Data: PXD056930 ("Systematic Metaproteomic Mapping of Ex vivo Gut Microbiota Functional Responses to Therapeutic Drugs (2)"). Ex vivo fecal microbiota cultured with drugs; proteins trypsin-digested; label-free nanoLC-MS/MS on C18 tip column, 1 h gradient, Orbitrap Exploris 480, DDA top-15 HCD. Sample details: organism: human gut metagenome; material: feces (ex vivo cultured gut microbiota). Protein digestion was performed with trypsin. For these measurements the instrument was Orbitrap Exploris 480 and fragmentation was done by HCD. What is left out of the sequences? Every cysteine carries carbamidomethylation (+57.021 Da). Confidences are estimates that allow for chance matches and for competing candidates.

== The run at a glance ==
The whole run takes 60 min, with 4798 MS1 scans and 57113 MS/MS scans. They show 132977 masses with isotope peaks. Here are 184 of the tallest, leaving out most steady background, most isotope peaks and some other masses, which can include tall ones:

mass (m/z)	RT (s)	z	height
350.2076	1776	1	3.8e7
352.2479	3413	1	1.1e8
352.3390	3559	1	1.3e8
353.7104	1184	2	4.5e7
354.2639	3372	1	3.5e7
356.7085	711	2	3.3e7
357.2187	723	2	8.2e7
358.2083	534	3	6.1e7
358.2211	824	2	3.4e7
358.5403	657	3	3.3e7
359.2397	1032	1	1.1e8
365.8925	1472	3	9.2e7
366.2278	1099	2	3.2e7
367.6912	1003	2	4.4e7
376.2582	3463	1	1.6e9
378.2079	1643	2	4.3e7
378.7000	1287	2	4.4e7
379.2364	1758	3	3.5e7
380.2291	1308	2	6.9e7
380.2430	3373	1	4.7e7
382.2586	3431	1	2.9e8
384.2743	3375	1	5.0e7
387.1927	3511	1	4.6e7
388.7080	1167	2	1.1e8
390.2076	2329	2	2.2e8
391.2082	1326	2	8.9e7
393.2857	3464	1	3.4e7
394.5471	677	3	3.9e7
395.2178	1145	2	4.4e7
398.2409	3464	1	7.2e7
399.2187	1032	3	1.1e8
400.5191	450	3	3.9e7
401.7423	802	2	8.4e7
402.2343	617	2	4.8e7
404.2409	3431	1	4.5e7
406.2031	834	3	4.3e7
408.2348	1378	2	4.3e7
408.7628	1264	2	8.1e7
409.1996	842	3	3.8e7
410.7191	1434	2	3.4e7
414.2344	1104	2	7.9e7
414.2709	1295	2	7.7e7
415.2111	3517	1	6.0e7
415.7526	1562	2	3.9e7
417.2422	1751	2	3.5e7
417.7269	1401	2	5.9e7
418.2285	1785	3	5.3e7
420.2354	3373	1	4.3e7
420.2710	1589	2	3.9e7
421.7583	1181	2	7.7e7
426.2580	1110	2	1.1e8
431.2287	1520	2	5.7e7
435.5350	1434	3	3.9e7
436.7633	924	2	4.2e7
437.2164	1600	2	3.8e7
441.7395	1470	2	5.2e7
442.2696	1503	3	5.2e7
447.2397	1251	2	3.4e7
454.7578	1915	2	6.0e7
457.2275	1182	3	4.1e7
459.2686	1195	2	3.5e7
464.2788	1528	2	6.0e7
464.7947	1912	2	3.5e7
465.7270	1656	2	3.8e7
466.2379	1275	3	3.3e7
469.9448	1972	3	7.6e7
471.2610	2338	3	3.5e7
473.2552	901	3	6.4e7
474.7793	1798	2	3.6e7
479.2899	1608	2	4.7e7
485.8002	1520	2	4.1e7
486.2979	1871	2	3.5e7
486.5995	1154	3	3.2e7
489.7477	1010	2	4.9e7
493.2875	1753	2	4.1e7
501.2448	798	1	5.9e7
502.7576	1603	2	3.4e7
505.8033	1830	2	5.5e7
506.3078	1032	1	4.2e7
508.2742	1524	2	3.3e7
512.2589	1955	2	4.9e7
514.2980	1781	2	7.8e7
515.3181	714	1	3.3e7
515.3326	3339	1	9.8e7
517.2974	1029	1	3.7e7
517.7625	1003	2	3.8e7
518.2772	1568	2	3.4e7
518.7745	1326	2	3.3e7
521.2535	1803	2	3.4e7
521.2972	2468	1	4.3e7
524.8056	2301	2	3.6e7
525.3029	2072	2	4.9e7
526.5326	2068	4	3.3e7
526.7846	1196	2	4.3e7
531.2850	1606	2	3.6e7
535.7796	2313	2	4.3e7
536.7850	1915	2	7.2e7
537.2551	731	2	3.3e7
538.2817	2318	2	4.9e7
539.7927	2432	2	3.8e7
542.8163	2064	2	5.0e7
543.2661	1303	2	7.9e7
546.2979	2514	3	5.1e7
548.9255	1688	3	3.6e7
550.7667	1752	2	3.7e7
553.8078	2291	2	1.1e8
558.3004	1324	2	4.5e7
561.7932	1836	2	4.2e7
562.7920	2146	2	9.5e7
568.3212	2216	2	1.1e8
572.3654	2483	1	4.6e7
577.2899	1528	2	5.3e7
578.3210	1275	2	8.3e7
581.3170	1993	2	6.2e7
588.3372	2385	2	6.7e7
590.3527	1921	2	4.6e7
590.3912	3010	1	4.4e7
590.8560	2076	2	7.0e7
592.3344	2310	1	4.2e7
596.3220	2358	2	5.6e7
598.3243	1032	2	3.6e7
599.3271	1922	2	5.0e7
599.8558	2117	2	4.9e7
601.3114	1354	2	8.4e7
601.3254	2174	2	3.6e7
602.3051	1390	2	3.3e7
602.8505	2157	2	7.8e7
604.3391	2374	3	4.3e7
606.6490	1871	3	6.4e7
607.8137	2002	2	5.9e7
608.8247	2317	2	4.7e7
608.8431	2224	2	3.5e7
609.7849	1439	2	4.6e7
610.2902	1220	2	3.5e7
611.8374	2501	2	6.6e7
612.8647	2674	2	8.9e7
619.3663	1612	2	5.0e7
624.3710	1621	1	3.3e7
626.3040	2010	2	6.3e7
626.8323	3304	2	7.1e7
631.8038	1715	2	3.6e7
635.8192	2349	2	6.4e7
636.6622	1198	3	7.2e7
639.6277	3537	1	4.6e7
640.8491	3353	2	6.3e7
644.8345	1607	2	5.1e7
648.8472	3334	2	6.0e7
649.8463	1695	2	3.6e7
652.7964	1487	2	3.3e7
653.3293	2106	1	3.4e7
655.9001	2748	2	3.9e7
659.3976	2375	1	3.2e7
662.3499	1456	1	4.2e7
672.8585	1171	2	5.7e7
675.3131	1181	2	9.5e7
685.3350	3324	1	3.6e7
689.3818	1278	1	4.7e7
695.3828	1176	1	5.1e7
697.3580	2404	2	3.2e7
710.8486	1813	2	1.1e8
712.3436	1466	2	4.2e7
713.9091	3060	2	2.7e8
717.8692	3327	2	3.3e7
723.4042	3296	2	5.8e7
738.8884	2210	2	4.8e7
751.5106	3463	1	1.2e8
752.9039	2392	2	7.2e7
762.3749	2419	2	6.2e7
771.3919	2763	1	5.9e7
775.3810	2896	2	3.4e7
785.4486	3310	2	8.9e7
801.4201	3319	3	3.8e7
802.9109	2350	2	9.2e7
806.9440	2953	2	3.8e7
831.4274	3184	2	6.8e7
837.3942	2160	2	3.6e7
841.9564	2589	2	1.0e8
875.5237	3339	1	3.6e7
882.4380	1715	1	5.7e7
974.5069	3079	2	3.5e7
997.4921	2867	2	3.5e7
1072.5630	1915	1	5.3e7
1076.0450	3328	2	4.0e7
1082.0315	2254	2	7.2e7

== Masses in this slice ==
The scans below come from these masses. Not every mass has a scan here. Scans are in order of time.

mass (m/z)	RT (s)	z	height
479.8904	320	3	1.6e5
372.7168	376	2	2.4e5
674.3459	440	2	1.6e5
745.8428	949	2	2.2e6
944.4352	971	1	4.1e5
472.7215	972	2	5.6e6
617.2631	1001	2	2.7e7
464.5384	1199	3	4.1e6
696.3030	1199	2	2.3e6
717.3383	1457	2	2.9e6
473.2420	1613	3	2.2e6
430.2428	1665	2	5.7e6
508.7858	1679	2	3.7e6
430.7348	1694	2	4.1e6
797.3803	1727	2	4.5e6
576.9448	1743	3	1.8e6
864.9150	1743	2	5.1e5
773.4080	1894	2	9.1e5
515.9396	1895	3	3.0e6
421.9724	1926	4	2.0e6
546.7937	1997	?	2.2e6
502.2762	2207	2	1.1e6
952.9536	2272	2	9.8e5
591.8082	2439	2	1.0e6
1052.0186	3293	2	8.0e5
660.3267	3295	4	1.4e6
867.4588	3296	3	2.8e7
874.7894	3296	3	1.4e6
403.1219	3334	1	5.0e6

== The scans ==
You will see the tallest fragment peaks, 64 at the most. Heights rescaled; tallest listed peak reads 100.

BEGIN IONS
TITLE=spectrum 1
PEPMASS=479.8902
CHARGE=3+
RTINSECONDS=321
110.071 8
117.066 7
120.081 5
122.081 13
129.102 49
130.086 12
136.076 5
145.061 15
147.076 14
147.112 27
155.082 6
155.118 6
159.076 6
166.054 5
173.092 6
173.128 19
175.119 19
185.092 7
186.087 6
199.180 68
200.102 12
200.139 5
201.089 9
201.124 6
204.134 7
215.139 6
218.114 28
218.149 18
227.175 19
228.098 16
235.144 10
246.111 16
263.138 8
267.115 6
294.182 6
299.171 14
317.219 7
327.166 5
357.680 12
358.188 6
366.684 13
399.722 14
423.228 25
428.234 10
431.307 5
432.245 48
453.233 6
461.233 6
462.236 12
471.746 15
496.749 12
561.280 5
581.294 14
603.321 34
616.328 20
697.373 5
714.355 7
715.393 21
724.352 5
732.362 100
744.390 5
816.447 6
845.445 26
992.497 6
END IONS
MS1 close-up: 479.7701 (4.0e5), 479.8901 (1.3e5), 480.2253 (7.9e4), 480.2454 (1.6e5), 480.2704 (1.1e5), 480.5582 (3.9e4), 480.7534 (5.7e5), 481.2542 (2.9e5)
Best hit: MNAESGACADKKR
Match confidence: probable
What each peak is:
ion	m/z
y1	175.119
y9++	496.749
y8++	453.233
y9	992.497
y10++	561.280
y3	431.307

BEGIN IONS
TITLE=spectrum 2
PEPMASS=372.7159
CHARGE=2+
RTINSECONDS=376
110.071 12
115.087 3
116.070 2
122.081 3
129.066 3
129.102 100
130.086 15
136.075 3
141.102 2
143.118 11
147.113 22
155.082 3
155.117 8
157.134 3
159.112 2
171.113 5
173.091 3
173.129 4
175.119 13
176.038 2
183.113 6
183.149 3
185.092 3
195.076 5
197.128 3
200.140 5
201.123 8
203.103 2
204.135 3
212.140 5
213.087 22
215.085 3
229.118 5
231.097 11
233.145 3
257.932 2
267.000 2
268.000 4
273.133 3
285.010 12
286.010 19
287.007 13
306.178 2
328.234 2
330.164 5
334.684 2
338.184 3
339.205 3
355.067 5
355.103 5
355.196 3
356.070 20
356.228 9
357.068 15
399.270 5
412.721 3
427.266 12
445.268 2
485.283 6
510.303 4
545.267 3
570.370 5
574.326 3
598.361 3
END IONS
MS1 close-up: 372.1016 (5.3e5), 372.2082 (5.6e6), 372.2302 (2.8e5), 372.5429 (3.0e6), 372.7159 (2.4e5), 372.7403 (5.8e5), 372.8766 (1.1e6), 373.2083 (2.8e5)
Best hit: no peptide assigned

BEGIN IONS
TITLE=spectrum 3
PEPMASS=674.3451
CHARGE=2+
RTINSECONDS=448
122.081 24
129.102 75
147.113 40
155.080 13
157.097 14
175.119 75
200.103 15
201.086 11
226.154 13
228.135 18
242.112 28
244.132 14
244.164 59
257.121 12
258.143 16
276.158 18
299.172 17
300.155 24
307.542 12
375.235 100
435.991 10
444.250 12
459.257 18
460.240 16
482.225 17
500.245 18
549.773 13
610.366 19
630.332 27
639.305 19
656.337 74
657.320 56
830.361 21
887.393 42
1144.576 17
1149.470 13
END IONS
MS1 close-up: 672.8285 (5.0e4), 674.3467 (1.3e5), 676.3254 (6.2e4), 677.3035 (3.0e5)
Best hit: none found

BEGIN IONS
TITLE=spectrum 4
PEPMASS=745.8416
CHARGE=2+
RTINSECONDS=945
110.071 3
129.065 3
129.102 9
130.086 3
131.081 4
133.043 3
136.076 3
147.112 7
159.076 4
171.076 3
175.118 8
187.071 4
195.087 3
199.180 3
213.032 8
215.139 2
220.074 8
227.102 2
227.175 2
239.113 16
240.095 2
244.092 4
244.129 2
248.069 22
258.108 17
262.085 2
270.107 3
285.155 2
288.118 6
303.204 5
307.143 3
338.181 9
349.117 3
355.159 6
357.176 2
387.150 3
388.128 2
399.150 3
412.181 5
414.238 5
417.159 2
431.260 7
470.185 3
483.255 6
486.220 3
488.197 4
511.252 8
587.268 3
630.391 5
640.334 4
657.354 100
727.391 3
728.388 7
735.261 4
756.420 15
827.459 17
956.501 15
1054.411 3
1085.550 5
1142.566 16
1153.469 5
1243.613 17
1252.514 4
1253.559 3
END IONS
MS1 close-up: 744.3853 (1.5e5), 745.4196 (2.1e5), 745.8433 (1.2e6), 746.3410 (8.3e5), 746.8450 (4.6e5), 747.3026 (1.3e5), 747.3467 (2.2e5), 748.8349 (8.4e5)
Best hit: SCTGEEAVPEQGVK
Match confidence: secure
What each peak is:
ion	m/z
y6	657.354
b2	248.069
int(EQ)	258.108
y12	1243.613
y8	827.459
y11	1142.566
y7	756.420
y9	956.501
y1-H2O	129.102
a2	220.074
int(PEQGV)	511.252
y1	147.112
y4	431.260
int(PEQ)	355.159
int(TGE)	288.118
y3	303.204
y10	1085.550
int(PEQG)	412.181
y8++	414.238
int(TG)	159.076
int(TG-CO)	131.081
int(GE)	187.071
y6-NH3	640.334
b7	735.261
b3	349.117
y1-NH3	130.086
int(GEEA)	387.150
immonium C(cam)	133.043
int(TGE-H2O)	270.107
int(TGEE)	417.159
b4-H2O	388.128
int(EQ-H2O)	240.095
int(QGV)	285.155
int(CT)	262.085
int(PE)	227.102

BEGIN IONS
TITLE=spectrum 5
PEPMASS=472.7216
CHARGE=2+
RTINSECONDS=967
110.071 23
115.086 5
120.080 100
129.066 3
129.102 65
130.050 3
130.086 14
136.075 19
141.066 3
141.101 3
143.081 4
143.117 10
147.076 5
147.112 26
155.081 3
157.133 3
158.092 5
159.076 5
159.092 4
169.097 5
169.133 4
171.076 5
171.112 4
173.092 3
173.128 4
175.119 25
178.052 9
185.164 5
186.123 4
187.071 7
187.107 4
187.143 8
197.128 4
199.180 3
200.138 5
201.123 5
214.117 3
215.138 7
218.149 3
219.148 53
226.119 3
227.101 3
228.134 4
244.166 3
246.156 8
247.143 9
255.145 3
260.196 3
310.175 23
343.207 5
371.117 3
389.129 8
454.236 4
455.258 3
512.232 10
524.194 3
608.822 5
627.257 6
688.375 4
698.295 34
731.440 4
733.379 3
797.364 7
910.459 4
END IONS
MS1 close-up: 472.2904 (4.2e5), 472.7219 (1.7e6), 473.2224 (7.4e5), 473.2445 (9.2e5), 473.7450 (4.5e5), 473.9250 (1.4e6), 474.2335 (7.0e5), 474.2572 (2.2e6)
Best hit: FVADSDYK
Match confidence: secure
What each peak is:
ion	m/z
immonium F	120.080
y1-H2O	129.102
a2	219.148
y6	698.295
y1	147.112
y2	310.175
immonium Y	136.075
y1-NH3	130.086
y4	512.232
int(VA-CO)	143.117
b2	247.143
int(ADSD)	389.129
y7	797.364
int(AD)	187.071
y5	627.257
int(AD-CO)	159.076
int(VA)	171.112

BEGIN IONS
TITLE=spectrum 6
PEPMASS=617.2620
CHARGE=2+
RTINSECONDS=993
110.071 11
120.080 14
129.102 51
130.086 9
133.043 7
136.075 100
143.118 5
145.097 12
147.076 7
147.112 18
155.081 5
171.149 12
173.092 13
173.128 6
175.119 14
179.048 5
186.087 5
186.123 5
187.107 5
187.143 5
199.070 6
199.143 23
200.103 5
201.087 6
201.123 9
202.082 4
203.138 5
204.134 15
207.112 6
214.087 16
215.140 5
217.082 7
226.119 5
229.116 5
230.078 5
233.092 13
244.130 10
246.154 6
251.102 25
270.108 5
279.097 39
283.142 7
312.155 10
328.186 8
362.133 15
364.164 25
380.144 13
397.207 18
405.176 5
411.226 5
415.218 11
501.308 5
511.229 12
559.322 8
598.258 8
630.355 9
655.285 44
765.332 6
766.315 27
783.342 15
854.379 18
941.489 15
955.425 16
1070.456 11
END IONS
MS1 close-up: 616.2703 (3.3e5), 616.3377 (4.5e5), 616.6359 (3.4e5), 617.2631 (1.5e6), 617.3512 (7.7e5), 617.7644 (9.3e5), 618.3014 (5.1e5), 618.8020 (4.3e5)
Best hit: YDTAQGSFCGK
Match confidence: secure
What each peak is:
ion	m/z
immonium Y	136.075
y1-H2O	129.102
y6	655.285
b2	279.097
y7-NH3	766.315
y3	364.164
a2	251.102
y8	854.379
y1	147.112
y9	955.425
b3-H2O	362.133
y7	783.342
y2	204.134
immonium F	120.080
int(TA)	173.092
b3	380.144
y4	511.229
int(TA-CO)	145.097
y10	1070.456
y1-NH3	130.086
y5	598.258
int(DT)	217.082
immonium C(cam)	133.043
y7-H2O	765.332
int(DT-H2O)	199.070
int(TA-H2O)	155.081
y2-NH3	187.107
int(AQ)	200.103
int(QG)	186.087
y2-H2O	186.123

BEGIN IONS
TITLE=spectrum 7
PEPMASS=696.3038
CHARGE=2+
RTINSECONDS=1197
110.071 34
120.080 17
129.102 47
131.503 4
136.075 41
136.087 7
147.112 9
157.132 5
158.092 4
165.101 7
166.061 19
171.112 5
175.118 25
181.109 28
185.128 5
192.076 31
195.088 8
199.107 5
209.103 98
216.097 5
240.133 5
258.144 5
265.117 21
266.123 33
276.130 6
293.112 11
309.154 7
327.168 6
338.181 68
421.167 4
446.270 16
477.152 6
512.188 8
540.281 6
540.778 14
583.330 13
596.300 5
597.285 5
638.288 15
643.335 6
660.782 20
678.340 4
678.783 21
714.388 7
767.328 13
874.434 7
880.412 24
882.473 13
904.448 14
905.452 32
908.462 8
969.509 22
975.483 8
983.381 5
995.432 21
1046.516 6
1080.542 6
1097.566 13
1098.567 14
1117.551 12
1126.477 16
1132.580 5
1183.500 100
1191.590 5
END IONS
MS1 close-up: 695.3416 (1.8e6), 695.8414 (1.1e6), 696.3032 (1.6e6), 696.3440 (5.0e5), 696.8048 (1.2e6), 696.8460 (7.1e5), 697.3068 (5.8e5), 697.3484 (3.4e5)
Best hit: AHGMDIEGQDYR
Match confidence: secure
What each peak is:
ion	m/z
y10	1183.500
b2	209.103
y2	338.181
immonium Y	136.075
immonium H	110.071
b3	266.123
a2	181.109
y1	175.118
y7	880.412
y8	995.432
y11++	660.782
y9	1126.477
y5	638.288
y6	767.328
int(HG)	195.088
b5	512.188
y1-NH3	158.092

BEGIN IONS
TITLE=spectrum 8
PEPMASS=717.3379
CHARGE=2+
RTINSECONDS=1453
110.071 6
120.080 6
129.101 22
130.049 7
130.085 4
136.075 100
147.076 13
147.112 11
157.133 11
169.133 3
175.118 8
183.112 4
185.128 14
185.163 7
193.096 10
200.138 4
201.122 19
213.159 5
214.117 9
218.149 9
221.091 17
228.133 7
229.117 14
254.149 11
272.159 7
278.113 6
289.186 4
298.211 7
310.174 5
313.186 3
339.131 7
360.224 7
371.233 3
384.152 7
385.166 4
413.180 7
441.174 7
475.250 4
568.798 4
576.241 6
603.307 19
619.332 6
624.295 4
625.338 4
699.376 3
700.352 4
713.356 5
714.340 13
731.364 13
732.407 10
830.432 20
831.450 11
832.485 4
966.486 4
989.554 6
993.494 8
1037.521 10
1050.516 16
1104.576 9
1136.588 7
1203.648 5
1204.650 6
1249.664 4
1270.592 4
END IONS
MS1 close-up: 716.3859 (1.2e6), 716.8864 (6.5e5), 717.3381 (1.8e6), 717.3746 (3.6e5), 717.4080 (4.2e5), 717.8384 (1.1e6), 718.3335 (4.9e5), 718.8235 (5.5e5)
Best hit: YGYGYVQGADAAAK
Match confidence: secure
What each peak is:
ion	m/z
immonium Y	136.075
y1-H2O	129.101
y9	830.432
y7	603.307
y2-NH3	201.122
b2	221.091
y11	1050.516
y8-NH3	714.340
y8	731.364
y1	147.112
a2	193.096
int(AAA)	214.117
y2	218.149
y10	993.494
b4	441.174
y3-NH3	272.159
y4	360.224
b3	384.152
a4	413.180
int(VQ)	228.133
int(GYG)	278.113
y8-H2O	713.356
y3	289.186
y1-NH3	130.085
y5	475.250
y2-H2O	200.138
y13	1270.592
Probably co-isolated: EVVDGTVIAMNKR/2 at m/z 716.38, with y1 175.118, b2 229.117, y5 619.332, b7 700.352, y9 989.554, y10 1104.576, y11 1203.648

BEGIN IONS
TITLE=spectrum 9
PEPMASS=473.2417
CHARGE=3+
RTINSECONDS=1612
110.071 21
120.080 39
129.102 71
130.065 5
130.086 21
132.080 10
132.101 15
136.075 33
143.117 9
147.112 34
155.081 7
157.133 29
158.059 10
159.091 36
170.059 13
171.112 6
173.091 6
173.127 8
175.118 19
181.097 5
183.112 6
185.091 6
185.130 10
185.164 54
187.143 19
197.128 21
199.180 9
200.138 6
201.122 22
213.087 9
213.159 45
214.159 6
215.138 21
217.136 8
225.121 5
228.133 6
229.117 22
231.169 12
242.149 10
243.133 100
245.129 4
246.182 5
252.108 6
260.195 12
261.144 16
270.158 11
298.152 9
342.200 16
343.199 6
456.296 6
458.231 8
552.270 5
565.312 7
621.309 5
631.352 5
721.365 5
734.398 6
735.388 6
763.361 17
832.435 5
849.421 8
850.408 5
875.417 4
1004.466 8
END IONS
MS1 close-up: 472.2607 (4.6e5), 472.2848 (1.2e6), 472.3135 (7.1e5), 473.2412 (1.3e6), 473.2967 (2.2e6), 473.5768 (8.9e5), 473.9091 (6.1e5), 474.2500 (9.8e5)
Best hit: WKVEEDHFTVK
Match confidence: probable
What each peak is:
ion	m/z
y1-H2O	129.102
immonium F	120.080
immonium W	159.091
y1	147.112
y1-NH3	130.086
immonium H	110.071
b2-NH3	298.152
y8	1004.466
y2	246.182
y5	631.352
y9++	552.270
y7	875.417

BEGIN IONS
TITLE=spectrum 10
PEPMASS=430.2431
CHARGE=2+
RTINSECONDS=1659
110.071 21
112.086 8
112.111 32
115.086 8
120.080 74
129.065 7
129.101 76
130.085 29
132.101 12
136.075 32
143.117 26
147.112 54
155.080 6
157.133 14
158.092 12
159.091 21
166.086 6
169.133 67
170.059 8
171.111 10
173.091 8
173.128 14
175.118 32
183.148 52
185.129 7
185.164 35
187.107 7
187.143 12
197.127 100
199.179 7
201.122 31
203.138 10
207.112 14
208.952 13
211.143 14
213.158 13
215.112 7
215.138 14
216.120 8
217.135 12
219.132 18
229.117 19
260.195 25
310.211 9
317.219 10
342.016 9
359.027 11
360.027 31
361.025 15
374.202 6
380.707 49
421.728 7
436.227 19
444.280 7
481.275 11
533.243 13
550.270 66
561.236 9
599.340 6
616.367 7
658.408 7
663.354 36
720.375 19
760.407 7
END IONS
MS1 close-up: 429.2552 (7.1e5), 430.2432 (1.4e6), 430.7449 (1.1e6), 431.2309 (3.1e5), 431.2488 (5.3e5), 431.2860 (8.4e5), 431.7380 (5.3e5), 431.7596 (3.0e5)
Best hit: VPLNNFR
Match confidence: probable
What each peak is:
ion	m/z
b2	197.127
immonium F	120.080
a2	169.133
y4	550.270
y6++	380.707
y5	663.354
y1	175.118
y3	436.227
y4-NH3	533.243
y1-NH3	158.092
b3	310.211
immonium R-NH3	112.086
precursor-NH3++	421.728
y6	760.407

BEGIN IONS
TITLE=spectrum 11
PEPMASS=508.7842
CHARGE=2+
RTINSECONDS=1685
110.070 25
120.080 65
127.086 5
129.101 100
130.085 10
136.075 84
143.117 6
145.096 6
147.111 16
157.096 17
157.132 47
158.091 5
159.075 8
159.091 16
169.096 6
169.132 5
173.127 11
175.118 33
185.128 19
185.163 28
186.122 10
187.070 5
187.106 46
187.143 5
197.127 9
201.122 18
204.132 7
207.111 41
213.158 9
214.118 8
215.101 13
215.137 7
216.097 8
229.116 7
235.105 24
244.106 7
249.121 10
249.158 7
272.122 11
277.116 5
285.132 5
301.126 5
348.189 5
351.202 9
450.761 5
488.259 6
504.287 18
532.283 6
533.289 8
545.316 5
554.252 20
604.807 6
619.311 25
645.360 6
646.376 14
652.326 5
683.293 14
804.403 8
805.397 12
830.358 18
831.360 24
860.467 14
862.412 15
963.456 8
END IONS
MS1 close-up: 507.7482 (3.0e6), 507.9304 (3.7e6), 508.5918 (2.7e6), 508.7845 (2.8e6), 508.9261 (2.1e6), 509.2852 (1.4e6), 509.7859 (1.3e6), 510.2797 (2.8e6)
Best hit: VGDVIEGTVK
Match confidence: favoured
What each peak is:
ion	m/z
a2	129.101
b2	157.096
y1	147.111
y8	860.467
y6	646.376
b3	272.122
y1-NH3	130.085
y5	533.289
b7-H2O	652.326

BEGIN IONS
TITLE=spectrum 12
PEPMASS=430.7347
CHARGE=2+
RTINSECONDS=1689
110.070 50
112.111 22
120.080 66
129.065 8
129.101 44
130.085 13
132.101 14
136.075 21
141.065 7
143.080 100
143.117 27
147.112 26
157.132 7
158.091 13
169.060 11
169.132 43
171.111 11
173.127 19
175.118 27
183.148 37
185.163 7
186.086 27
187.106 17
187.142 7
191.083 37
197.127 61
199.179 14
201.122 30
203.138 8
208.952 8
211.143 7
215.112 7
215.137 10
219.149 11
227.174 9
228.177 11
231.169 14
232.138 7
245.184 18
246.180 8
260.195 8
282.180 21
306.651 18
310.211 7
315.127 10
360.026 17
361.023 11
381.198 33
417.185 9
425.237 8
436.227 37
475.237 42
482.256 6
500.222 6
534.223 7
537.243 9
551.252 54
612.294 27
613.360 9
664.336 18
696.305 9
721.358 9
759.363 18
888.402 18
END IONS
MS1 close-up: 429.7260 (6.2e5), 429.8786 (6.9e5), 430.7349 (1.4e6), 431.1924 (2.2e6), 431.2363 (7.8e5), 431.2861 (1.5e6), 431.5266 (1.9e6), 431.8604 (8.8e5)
Compared with scan 10, the neutral mass is about 0.98 Da heavier. Recurring here: that scan's b2, b3, y1 and y3. Shifted by that mass, divided by the ion's charge: that scan's y4 to 551.252, y5 to 664.336, y6++ to 381.198.
Best hit: VPLN[+0.9840]NFR
Match confidence: secure
What each peak is:
ion	m/z
immonium F	120.080
b2	197.127
y4	551.252
a2	169.132
y3	436.227
y6++	381.198
y1	175.118
y5	664.336
y1-NH3	158.091
b4	425.237
b3	310.211
y4-NH3	534.223

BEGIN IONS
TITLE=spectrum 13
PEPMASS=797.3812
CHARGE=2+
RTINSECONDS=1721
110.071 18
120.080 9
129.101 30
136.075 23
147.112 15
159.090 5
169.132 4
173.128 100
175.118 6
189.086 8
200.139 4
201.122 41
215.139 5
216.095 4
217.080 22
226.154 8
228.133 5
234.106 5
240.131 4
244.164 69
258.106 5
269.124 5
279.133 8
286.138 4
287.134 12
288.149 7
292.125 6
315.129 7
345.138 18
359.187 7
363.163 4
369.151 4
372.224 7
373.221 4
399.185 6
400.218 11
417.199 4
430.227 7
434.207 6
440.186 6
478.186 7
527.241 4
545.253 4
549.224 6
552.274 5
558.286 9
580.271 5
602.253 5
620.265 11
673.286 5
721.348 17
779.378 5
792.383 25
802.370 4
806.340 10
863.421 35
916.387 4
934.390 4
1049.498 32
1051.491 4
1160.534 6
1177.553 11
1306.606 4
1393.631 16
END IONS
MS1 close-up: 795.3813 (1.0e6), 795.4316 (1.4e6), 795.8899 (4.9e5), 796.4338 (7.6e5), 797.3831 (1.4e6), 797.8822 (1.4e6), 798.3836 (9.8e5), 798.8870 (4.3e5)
Best hit: TVSEQWAAYQADPK
Match confidence: secure
What each peak is:
ion	m/z
a2	173.128
y2	244.164
b2	201.122
y8	863.421
y9	1049.498
y1-H2O	129.101
y7	792.383
immonium Y	136.075
int(SE)	217.080
int(SEQ)	345.138
y6	721.348
y12	1393.631
y1	147.112
y10	1177.553
y5	558.286
int(SE-CO)	189.086
y2-H2O	226.154
y3	359.187
y4	430.227
int(QAD)	315.129
b4-H2O	399.185
y10-NH3	1160.534
int(EQ)	258.106
immonium W	159.090
y10-H2O++	580.271
y11	1306.606
b4	417.199
b5	545.253
b7	802.370
b5-H2O	527.241
int(AYQ)	363.163

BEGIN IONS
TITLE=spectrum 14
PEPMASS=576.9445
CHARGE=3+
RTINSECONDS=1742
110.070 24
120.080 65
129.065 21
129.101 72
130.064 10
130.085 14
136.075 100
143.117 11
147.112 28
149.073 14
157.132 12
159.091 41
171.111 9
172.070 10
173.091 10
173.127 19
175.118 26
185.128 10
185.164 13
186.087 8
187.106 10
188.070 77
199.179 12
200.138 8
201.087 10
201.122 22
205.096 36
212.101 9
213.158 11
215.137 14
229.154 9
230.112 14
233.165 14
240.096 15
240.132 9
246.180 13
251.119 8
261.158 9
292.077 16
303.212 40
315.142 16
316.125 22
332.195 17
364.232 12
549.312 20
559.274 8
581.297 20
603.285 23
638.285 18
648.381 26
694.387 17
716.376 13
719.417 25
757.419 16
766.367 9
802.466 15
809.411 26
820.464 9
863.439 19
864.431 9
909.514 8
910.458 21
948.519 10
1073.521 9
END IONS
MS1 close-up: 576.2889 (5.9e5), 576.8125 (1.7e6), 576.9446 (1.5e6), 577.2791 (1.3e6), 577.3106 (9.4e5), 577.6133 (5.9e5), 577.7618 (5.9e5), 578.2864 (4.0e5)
Best hit: QQGNLDYTDLYDKR
Match confidence: secure
What each peak is:
ion	m/z
immonium Y	136.075
y2	303.212
y1	175.118
y6	809.411
y7	910.458
y4	581.297
b6-H2O	638.285
y5	694.387
b2-NH3	240.096
y8	1073.521

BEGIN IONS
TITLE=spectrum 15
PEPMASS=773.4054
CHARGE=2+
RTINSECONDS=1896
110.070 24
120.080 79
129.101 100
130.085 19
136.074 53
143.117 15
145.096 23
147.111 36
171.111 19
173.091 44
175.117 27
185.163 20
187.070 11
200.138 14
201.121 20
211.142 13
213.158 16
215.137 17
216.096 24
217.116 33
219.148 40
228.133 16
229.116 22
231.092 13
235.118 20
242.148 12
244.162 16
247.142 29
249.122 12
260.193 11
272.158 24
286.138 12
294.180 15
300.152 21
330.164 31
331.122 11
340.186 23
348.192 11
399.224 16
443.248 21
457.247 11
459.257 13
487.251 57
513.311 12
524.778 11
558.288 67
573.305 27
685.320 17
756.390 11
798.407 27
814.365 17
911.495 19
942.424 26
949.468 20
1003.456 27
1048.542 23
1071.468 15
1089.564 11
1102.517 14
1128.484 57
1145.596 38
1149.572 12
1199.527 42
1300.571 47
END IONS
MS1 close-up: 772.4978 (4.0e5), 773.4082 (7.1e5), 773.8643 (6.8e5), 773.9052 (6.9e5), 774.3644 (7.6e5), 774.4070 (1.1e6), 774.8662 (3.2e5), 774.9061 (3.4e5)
Best hit: TAVEPHIGGVQYFK
Match confidence: secure
What each peak is:
ion	m/z
y1-H2O	129.101
immonium F	120.080
immonium Y	136.074
b2	173.091
y10	1145.596
y1	147.111
y10++	573.305
y7	798.407
b3	272.158
immonium H	110.070
a2	145.096
y9	1048.542
int(AVE)	300.152
y8	911.495
y1-NH3	130.085
a3	244.162
int(IGG)	228.133
y2	294.180
y9++	524.778
b11	1089.564
y3	457.247

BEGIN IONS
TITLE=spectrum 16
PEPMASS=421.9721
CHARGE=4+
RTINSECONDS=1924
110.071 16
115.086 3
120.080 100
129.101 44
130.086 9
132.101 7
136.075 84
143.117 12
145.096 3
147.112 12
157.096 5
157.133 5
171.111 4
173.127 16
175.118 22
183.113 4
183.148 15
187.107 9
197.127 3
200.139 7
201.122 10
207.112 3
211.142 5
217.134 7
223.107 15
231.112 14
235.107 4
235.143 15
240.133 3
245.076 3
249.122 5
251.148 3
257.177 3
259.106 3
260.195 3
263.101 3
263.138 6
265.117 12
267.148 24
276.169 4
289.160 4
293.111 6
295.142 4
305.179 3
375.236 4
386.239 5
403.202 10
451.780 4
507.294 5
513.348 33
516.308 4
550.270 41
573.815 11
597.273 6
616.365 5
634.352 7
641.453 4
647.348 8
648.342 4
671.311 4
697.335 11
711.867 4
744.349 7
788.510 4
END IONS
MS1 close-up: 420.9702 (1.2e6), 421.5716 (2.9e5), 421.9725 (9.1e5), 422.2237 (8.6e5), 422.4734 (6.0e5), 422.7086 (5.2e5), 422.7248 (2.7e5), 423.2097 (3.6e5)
Best hit: VYEFDENFKPLKR
Match confidence: secure
What each peak is:
ion	m/z
immonium F	120.080
immonium Y	136.075
y4	513.348
y1	175.118
int(PL-CO)	183.148
a2	235.143
int(YE-CO)	265.117
y9++	573.815
y10++	647.348
y3-NH3++	200.139
b2	263.138
int(YE)	293.111
y8-H2O++	507.294
int(PL)	211.142
y7++	451.780
int(FD-CO)	235.107
y11++	711.867
int(FK)	276.169
y6	788.510
int(FD)	263.101
int(DE)	245.076
y4++	257.177

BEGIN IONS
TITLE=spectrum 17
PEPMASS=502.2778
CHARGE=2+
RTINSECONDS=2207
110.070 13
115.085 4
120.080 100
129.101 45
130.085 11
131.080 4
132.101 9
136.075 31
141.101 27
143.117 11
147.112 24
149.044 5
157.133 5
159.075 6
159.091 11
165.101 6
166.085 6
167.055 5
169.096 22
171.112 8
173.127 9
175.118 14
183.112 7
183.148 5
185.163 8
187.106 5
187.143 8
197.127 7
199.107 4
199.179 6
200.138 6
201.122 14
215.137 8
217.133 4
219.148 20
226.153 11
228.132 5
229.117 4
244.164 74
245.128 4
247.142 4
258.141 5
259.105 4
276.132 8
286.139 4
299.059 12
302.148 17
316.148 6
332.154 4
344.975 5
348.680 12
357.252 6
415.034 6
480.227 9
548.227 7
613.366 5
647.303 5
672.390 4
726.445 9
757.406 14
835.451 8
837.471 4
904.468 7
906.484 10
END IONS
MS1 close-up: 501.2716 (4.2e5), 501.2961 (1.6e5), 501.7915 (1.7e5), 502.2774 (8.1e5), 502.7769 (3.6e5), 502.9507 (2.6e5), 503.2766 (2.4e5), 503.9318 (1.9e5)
Best hit: PAYSEVLPK
Match confidence: secure
What each peak is:
ion	m/z
y2	244.164
y1-H2O	129.101
immonium Y	136.075
a2	141.101
y1	147.112
b2	169.096
y2-H2O	226.153
y1-NH3	130.085
y8	906.484
y7	835.451
b5	548.227
int(SEV)	316.148
y3	357.252
b6	647.303
y6	672.390
b3	332.154

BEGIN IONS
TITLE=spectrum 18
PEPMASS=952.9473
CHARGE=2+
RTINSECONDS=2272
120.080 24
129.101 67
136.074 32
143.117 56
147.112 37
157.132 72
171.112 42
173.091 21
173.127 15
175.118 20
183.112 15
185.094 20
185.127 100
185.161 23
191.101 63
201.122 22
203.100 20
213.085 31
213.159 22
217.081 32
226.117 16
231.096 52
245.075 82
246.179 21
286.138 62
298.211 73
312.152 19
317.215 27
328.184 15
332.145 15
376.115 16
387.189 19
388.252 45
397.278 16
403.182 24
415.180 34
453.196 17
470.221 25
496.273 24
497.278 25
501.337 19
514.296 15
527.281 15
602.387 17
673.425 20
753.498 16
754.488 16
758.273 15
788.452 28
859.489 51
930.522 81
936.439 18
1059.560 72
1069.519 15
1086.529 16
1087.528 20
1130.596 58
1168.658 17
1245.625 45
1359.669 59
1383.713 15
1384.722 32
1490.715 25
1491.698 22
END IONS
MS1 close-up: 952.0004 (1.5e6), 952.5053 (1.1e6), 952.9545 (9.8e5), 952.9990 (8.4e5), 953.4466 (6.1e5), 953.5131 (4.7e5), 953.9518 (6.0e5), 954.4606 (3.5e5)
Best hit: GIDEMNDAEAADATIAAVK
Match confidence: secure
What each peak is:
ion	m/z
y10	930.522
y11	1059.560
y1-H2O	129.101
b3	286.138
y14	1359.669
y12	1130.596
a2	143.117
y9	859.489
y4	388.252
y13	1245.625
b2	171.112
y1	147.112
b4	415.180
y8	788.452
y3	317.215
y15	1490.715
y2	246.179
y7	673.425
y5	501.337
y6	602.387
int(DEM)	376.115
b7-NH3	758.273

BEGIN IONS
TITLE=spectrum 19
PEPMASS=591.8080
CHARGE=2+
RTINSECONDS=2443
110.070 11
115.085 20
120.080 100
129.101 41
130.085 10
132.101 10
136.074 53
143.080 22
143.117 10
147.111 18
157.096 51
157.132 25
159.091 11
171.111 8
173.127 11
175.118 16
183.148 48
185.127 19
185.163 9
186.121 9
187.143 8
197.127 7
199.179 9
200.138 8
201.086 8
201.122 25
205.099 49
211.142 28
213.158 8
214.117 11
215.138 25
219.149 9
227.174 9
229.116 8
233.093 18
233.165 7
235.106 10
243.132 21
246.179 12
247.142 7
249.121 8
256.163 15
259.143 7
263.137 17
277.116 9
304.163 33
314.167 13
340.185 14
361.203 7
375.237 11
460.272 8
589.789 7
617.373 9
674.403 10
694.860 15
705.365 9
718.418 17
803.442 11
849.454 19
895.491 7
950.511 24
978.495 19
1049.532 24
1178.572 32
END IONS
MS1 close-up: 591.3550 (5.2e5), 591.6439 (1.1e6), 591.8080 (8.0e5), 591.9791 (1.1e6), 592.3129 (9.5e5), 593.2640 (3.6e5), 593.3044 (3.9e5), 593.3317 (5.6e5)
Best hit: TMFETIVDVK
Match confidence: secure
What each peak is:
ion	m/z
immonium F	120.080
a2	205.099
y1-H2O	129.101
y8	950.511
b2	233.093
y1	147.111
int(VDV)	314.167
y2	246.179
y7	803.442
y6	674.403
y1-NH3	130.085
y4	460.272
y3	361.203

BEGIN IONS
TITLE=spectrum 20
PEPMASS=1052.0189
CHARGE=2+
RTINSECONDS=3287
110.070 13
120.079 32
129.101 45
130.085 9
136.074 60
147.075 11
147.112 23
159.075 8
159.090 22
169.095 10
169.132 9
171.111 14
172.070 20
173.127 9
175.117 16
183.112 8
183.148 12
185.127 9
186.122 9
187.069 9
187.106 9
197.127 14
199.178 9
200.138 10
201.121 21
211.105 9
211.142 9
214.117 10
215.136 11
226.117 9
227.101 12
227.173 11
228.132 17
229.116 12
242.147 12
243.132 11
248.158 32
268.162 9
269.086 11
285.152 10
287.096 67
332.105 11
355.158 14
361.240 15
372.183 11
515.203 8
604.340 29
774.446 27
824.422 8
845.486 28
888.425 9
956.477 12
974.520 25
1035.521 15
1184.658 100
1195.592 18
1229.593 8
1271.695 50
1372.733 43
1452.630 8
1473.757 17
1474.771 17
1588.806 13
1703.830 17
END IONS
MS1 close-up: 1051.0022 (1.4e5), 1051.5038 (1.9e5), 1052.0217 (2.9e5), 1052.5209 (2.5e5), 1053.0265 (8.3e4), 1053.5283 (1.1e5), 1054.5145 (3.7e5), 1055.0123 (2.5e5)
Best hit: GNDLDDTTSPIEAGLGWITK
Match confidence: secure
What each peak is:
ion	m/z
y11	1184.658
b3	287.096
y12	1271.695
y1-H2O	129.101
y13	1372.733
y2	248.158
y5	604.340
y8	845.486
y7	774.446
y9	974.520
y1	147.112
immonium W	159.090
int(DL-CO)	201.121
b2	172.070
int(GLG)	228.132
y16	1703.830
y3	361.240
int(IT-H2O)	197.127
int(GL)	171.111
y15	1588.806
int(PI-CO)	183.148
int(AGL)	242.147
int(DL)	229.116
int(IE)	243.132
int(IT)	215.136
int(DDT)	332.105
b3-H2O	269.086
y1-NH3	130.085
int(PI)	211.142
b5	515.203

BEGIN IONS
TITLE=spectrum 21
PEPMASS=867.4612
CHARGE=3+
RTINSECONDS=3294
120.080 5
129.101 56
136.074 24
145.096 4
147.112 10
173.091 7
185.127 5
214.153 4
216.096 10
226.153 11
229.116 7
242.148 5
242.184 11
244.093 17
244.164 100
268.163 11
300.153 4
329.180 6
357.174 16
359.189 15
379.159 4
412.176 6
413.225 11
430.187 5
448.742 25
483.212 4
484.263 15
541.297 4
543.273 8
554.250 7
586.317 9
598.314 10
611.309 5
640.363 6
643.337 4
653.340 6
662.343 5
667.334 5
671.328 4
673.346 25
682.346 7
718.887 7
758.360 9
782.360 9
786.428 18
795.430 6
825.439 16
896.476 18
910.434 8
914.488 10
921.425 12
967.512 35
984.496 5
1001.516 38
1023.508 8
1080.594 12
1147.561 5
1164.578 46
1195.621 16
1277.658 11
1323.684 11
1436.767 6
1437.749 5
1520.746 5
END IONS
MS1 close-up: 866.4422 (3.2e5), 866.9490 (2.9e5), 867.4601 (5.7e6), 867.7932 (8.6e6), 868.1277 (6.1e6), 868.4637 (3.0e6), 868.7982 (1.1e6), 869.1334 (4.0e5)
Best hit: ATLKPEGQAALDQLYSQLSNLDPK
Match confidence: secure
What each peak is:
ion	m/z
y2	244.164
y1-H2O	129.101
y10	1164.578
y9	1001.516
b10	967.512
y6	673.346
b9++	448.742
immonium Y	136.074
y7	786.428
b9	896.476
int(DQ)	244.093
b8	825.439
b12	1195.621
int(LDQ)	357.174
b10++	484.263
y3	359.189
b11	1080.594
y11	1277.658
b8++	413.225
y2-H2O	226.153
b3-H2O	268.163
b13	1323.684
int(LK)	242.184
int(SQ)	216.096
y1	147.112
y8	914.488
b12++	598.314
y5	586.317
int(LD)	229.116
b2	173.091
b14++	718.887
int(PEGQAA)	554.250
b14	1436.767
b6	640.363
b13-H2O++	653.340
int(SQL)	329.180
int(PEGQ)	412.176
y10-NH3	1147.561
b13++	662.343
int(AL)	185.127
int(SNLD)	430.187
int(QL)	242.148
y13	1520.746
y9-NH3	984.496
int(ALD)	300.153
a2	145.096
int(YSQ)	379.159
int(QL-CO)	214.153
int(PEGQA)	483.212

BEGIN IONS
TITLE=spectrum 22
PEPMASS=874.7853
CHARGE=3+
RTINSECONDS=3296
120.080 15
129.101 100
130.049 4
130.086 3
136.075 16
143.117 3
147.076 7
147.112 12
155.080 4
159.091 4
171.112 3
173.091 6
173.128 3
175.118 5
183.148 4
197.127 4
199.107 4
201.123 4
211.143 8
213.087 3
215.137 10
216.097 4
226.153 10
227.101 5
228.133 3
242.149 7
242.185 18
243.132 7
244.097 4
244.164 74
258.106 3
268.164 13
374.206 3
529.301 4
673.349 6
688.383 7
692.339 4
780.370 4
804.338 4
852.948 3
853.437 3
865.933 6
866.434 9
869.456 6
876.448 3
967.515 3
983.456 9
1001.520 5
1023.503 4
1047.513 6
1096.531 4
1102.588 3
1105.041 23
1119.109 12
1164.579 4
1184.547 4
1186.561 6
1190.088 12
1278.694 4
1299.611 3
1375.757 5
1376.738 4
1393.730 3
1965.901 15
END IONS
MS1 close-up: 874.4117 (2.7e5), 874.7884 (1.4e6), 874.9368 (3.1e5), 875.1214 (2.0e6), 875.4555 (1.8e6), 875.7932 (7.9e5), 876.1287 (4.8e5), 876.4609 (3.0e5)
Best hit: ATLKPEGQAALDQLYSQLSNLDPK with a sodium ion in place of a proton (+21.982 Da); the site is not settled
Match confidence: uncertain
What each peak is:
ion	m/z
y1-H2O	129.101
y2	244.164
y20++	1105.041
immonium Y	136.075
b3-H2O	268.164
y1	147.112
b22++	1190.088
y2-H2O	226.153
y19-H2O++	1047.513
b2	173.091
y6	673.349
y9	1001.520
y10	1164.579
y20-NH3++	1096.531
b2-H2O	155.080
y1-NH3	130.086
b11	1102.588

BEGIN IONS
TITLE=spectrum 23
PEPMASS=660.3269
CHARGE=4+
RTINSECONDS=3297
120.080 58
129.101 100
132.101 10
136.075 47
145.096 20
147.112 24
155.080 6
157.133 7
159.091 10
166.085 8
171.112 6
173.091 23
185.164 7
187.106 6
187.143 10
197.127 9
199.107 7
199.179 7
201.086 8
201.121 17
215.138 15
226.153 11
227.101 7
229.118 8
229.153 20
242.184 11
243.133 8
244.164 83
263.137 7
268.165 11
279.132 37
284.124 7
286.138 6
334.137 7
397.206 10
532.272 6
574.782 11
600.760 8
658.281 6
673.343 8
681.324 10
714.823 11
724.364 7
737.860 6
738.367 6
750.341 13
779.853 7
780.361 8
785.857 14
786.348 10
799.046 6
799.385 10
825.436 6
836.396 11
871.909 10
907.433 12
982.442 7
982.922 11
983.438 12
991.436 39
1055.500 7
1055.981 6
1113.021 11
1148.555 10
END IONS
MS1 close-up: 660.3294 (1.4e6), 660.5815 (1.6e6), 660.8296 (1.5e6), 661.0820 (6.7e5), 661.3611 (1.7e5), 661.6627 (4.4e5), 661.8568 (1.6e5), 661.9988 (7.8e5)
Best hit: ATLKPEGQAALDQLYSQLSNLDPK, carrying a calcium ion in place of two protons (+37.947 Da) at an undetermined site
Match confidence: uncertain
What each peak is:
ion	m/z
y1-H2O	129.101
y2	244.164
immonium Y	136.075
y1	147.112
b2	173.091
a2	145.096
y16++	907.433
y2-H2O	226.153
y14++	836.396
y20++	1113.021
b3-H2O	268.165
y15++	871.909
b13++	681.324
y6	673.343
y13++ M+1	780.361
y19-H2O++	1055.500
y13++	779.853
int(PEG)	284.124
b2-H2O	155.080
b14++ M+1	738.367
b14++	737.860
y19-NH3++	1055.981
b8	825.436

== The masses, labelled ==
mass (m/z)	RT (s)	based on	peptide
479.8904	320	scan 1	MNAESGACADKKR
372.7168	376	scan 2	unknown
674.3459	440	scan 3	unknown
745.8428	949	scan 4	SCTGEEAVPEQGVK
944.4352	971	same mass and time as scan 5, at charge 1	FVADSDYK
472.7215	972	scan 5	FVADSDYK
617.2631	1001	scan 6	YDTAQGSFCGK
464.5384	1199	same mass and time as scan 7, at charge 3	AHGMDIEGQDYR
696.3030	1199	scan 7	AHGMDIEGQDYR
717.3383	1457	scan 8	YGYGYVQGADAAAK
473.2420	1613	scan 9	WKVEEDHFTVK
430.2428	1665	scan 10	VPLNNFR
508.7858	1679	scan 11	VGDVIEGTVK (uncertain)
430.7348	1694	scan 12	VPLN[+0.9840]NFR
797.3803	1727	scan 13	TVSEQWAAYQADPK
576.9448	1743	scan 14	QQGNLDYTDLYDKR
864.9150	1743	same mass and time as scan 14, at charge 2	QQGNLDYTDLYDKR
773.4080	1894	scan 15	TAVEPHIGGVQYFK
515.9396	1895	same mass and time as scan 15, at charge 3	TAVEPHIGGVQYFK
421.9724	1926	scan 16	VYEFDENFKPLKR
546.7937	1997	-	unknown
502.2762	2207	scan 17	PAYSEVLPK
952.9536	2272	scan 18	GIDEMNDAEAADATIAAVK
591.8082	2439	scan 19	TMFETIVDVK
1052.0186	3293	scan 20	GNDLDDTTSPIEAGLGWITK
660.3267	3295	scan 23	ATLKPEGQAALDQLYSQLSNLDPK plus a calcium ion in place of two protons (+37.947 Da), site not determined (only a guess)
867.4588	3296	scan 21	ATLKPEGQAALDQLYSQLSNLDPK
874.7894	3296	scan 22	ATLKPEGQAALDQLYSQLSNLDPK with a sodium ion in place of a proton (+21.982 Da) (unlocalised) (only a guess)
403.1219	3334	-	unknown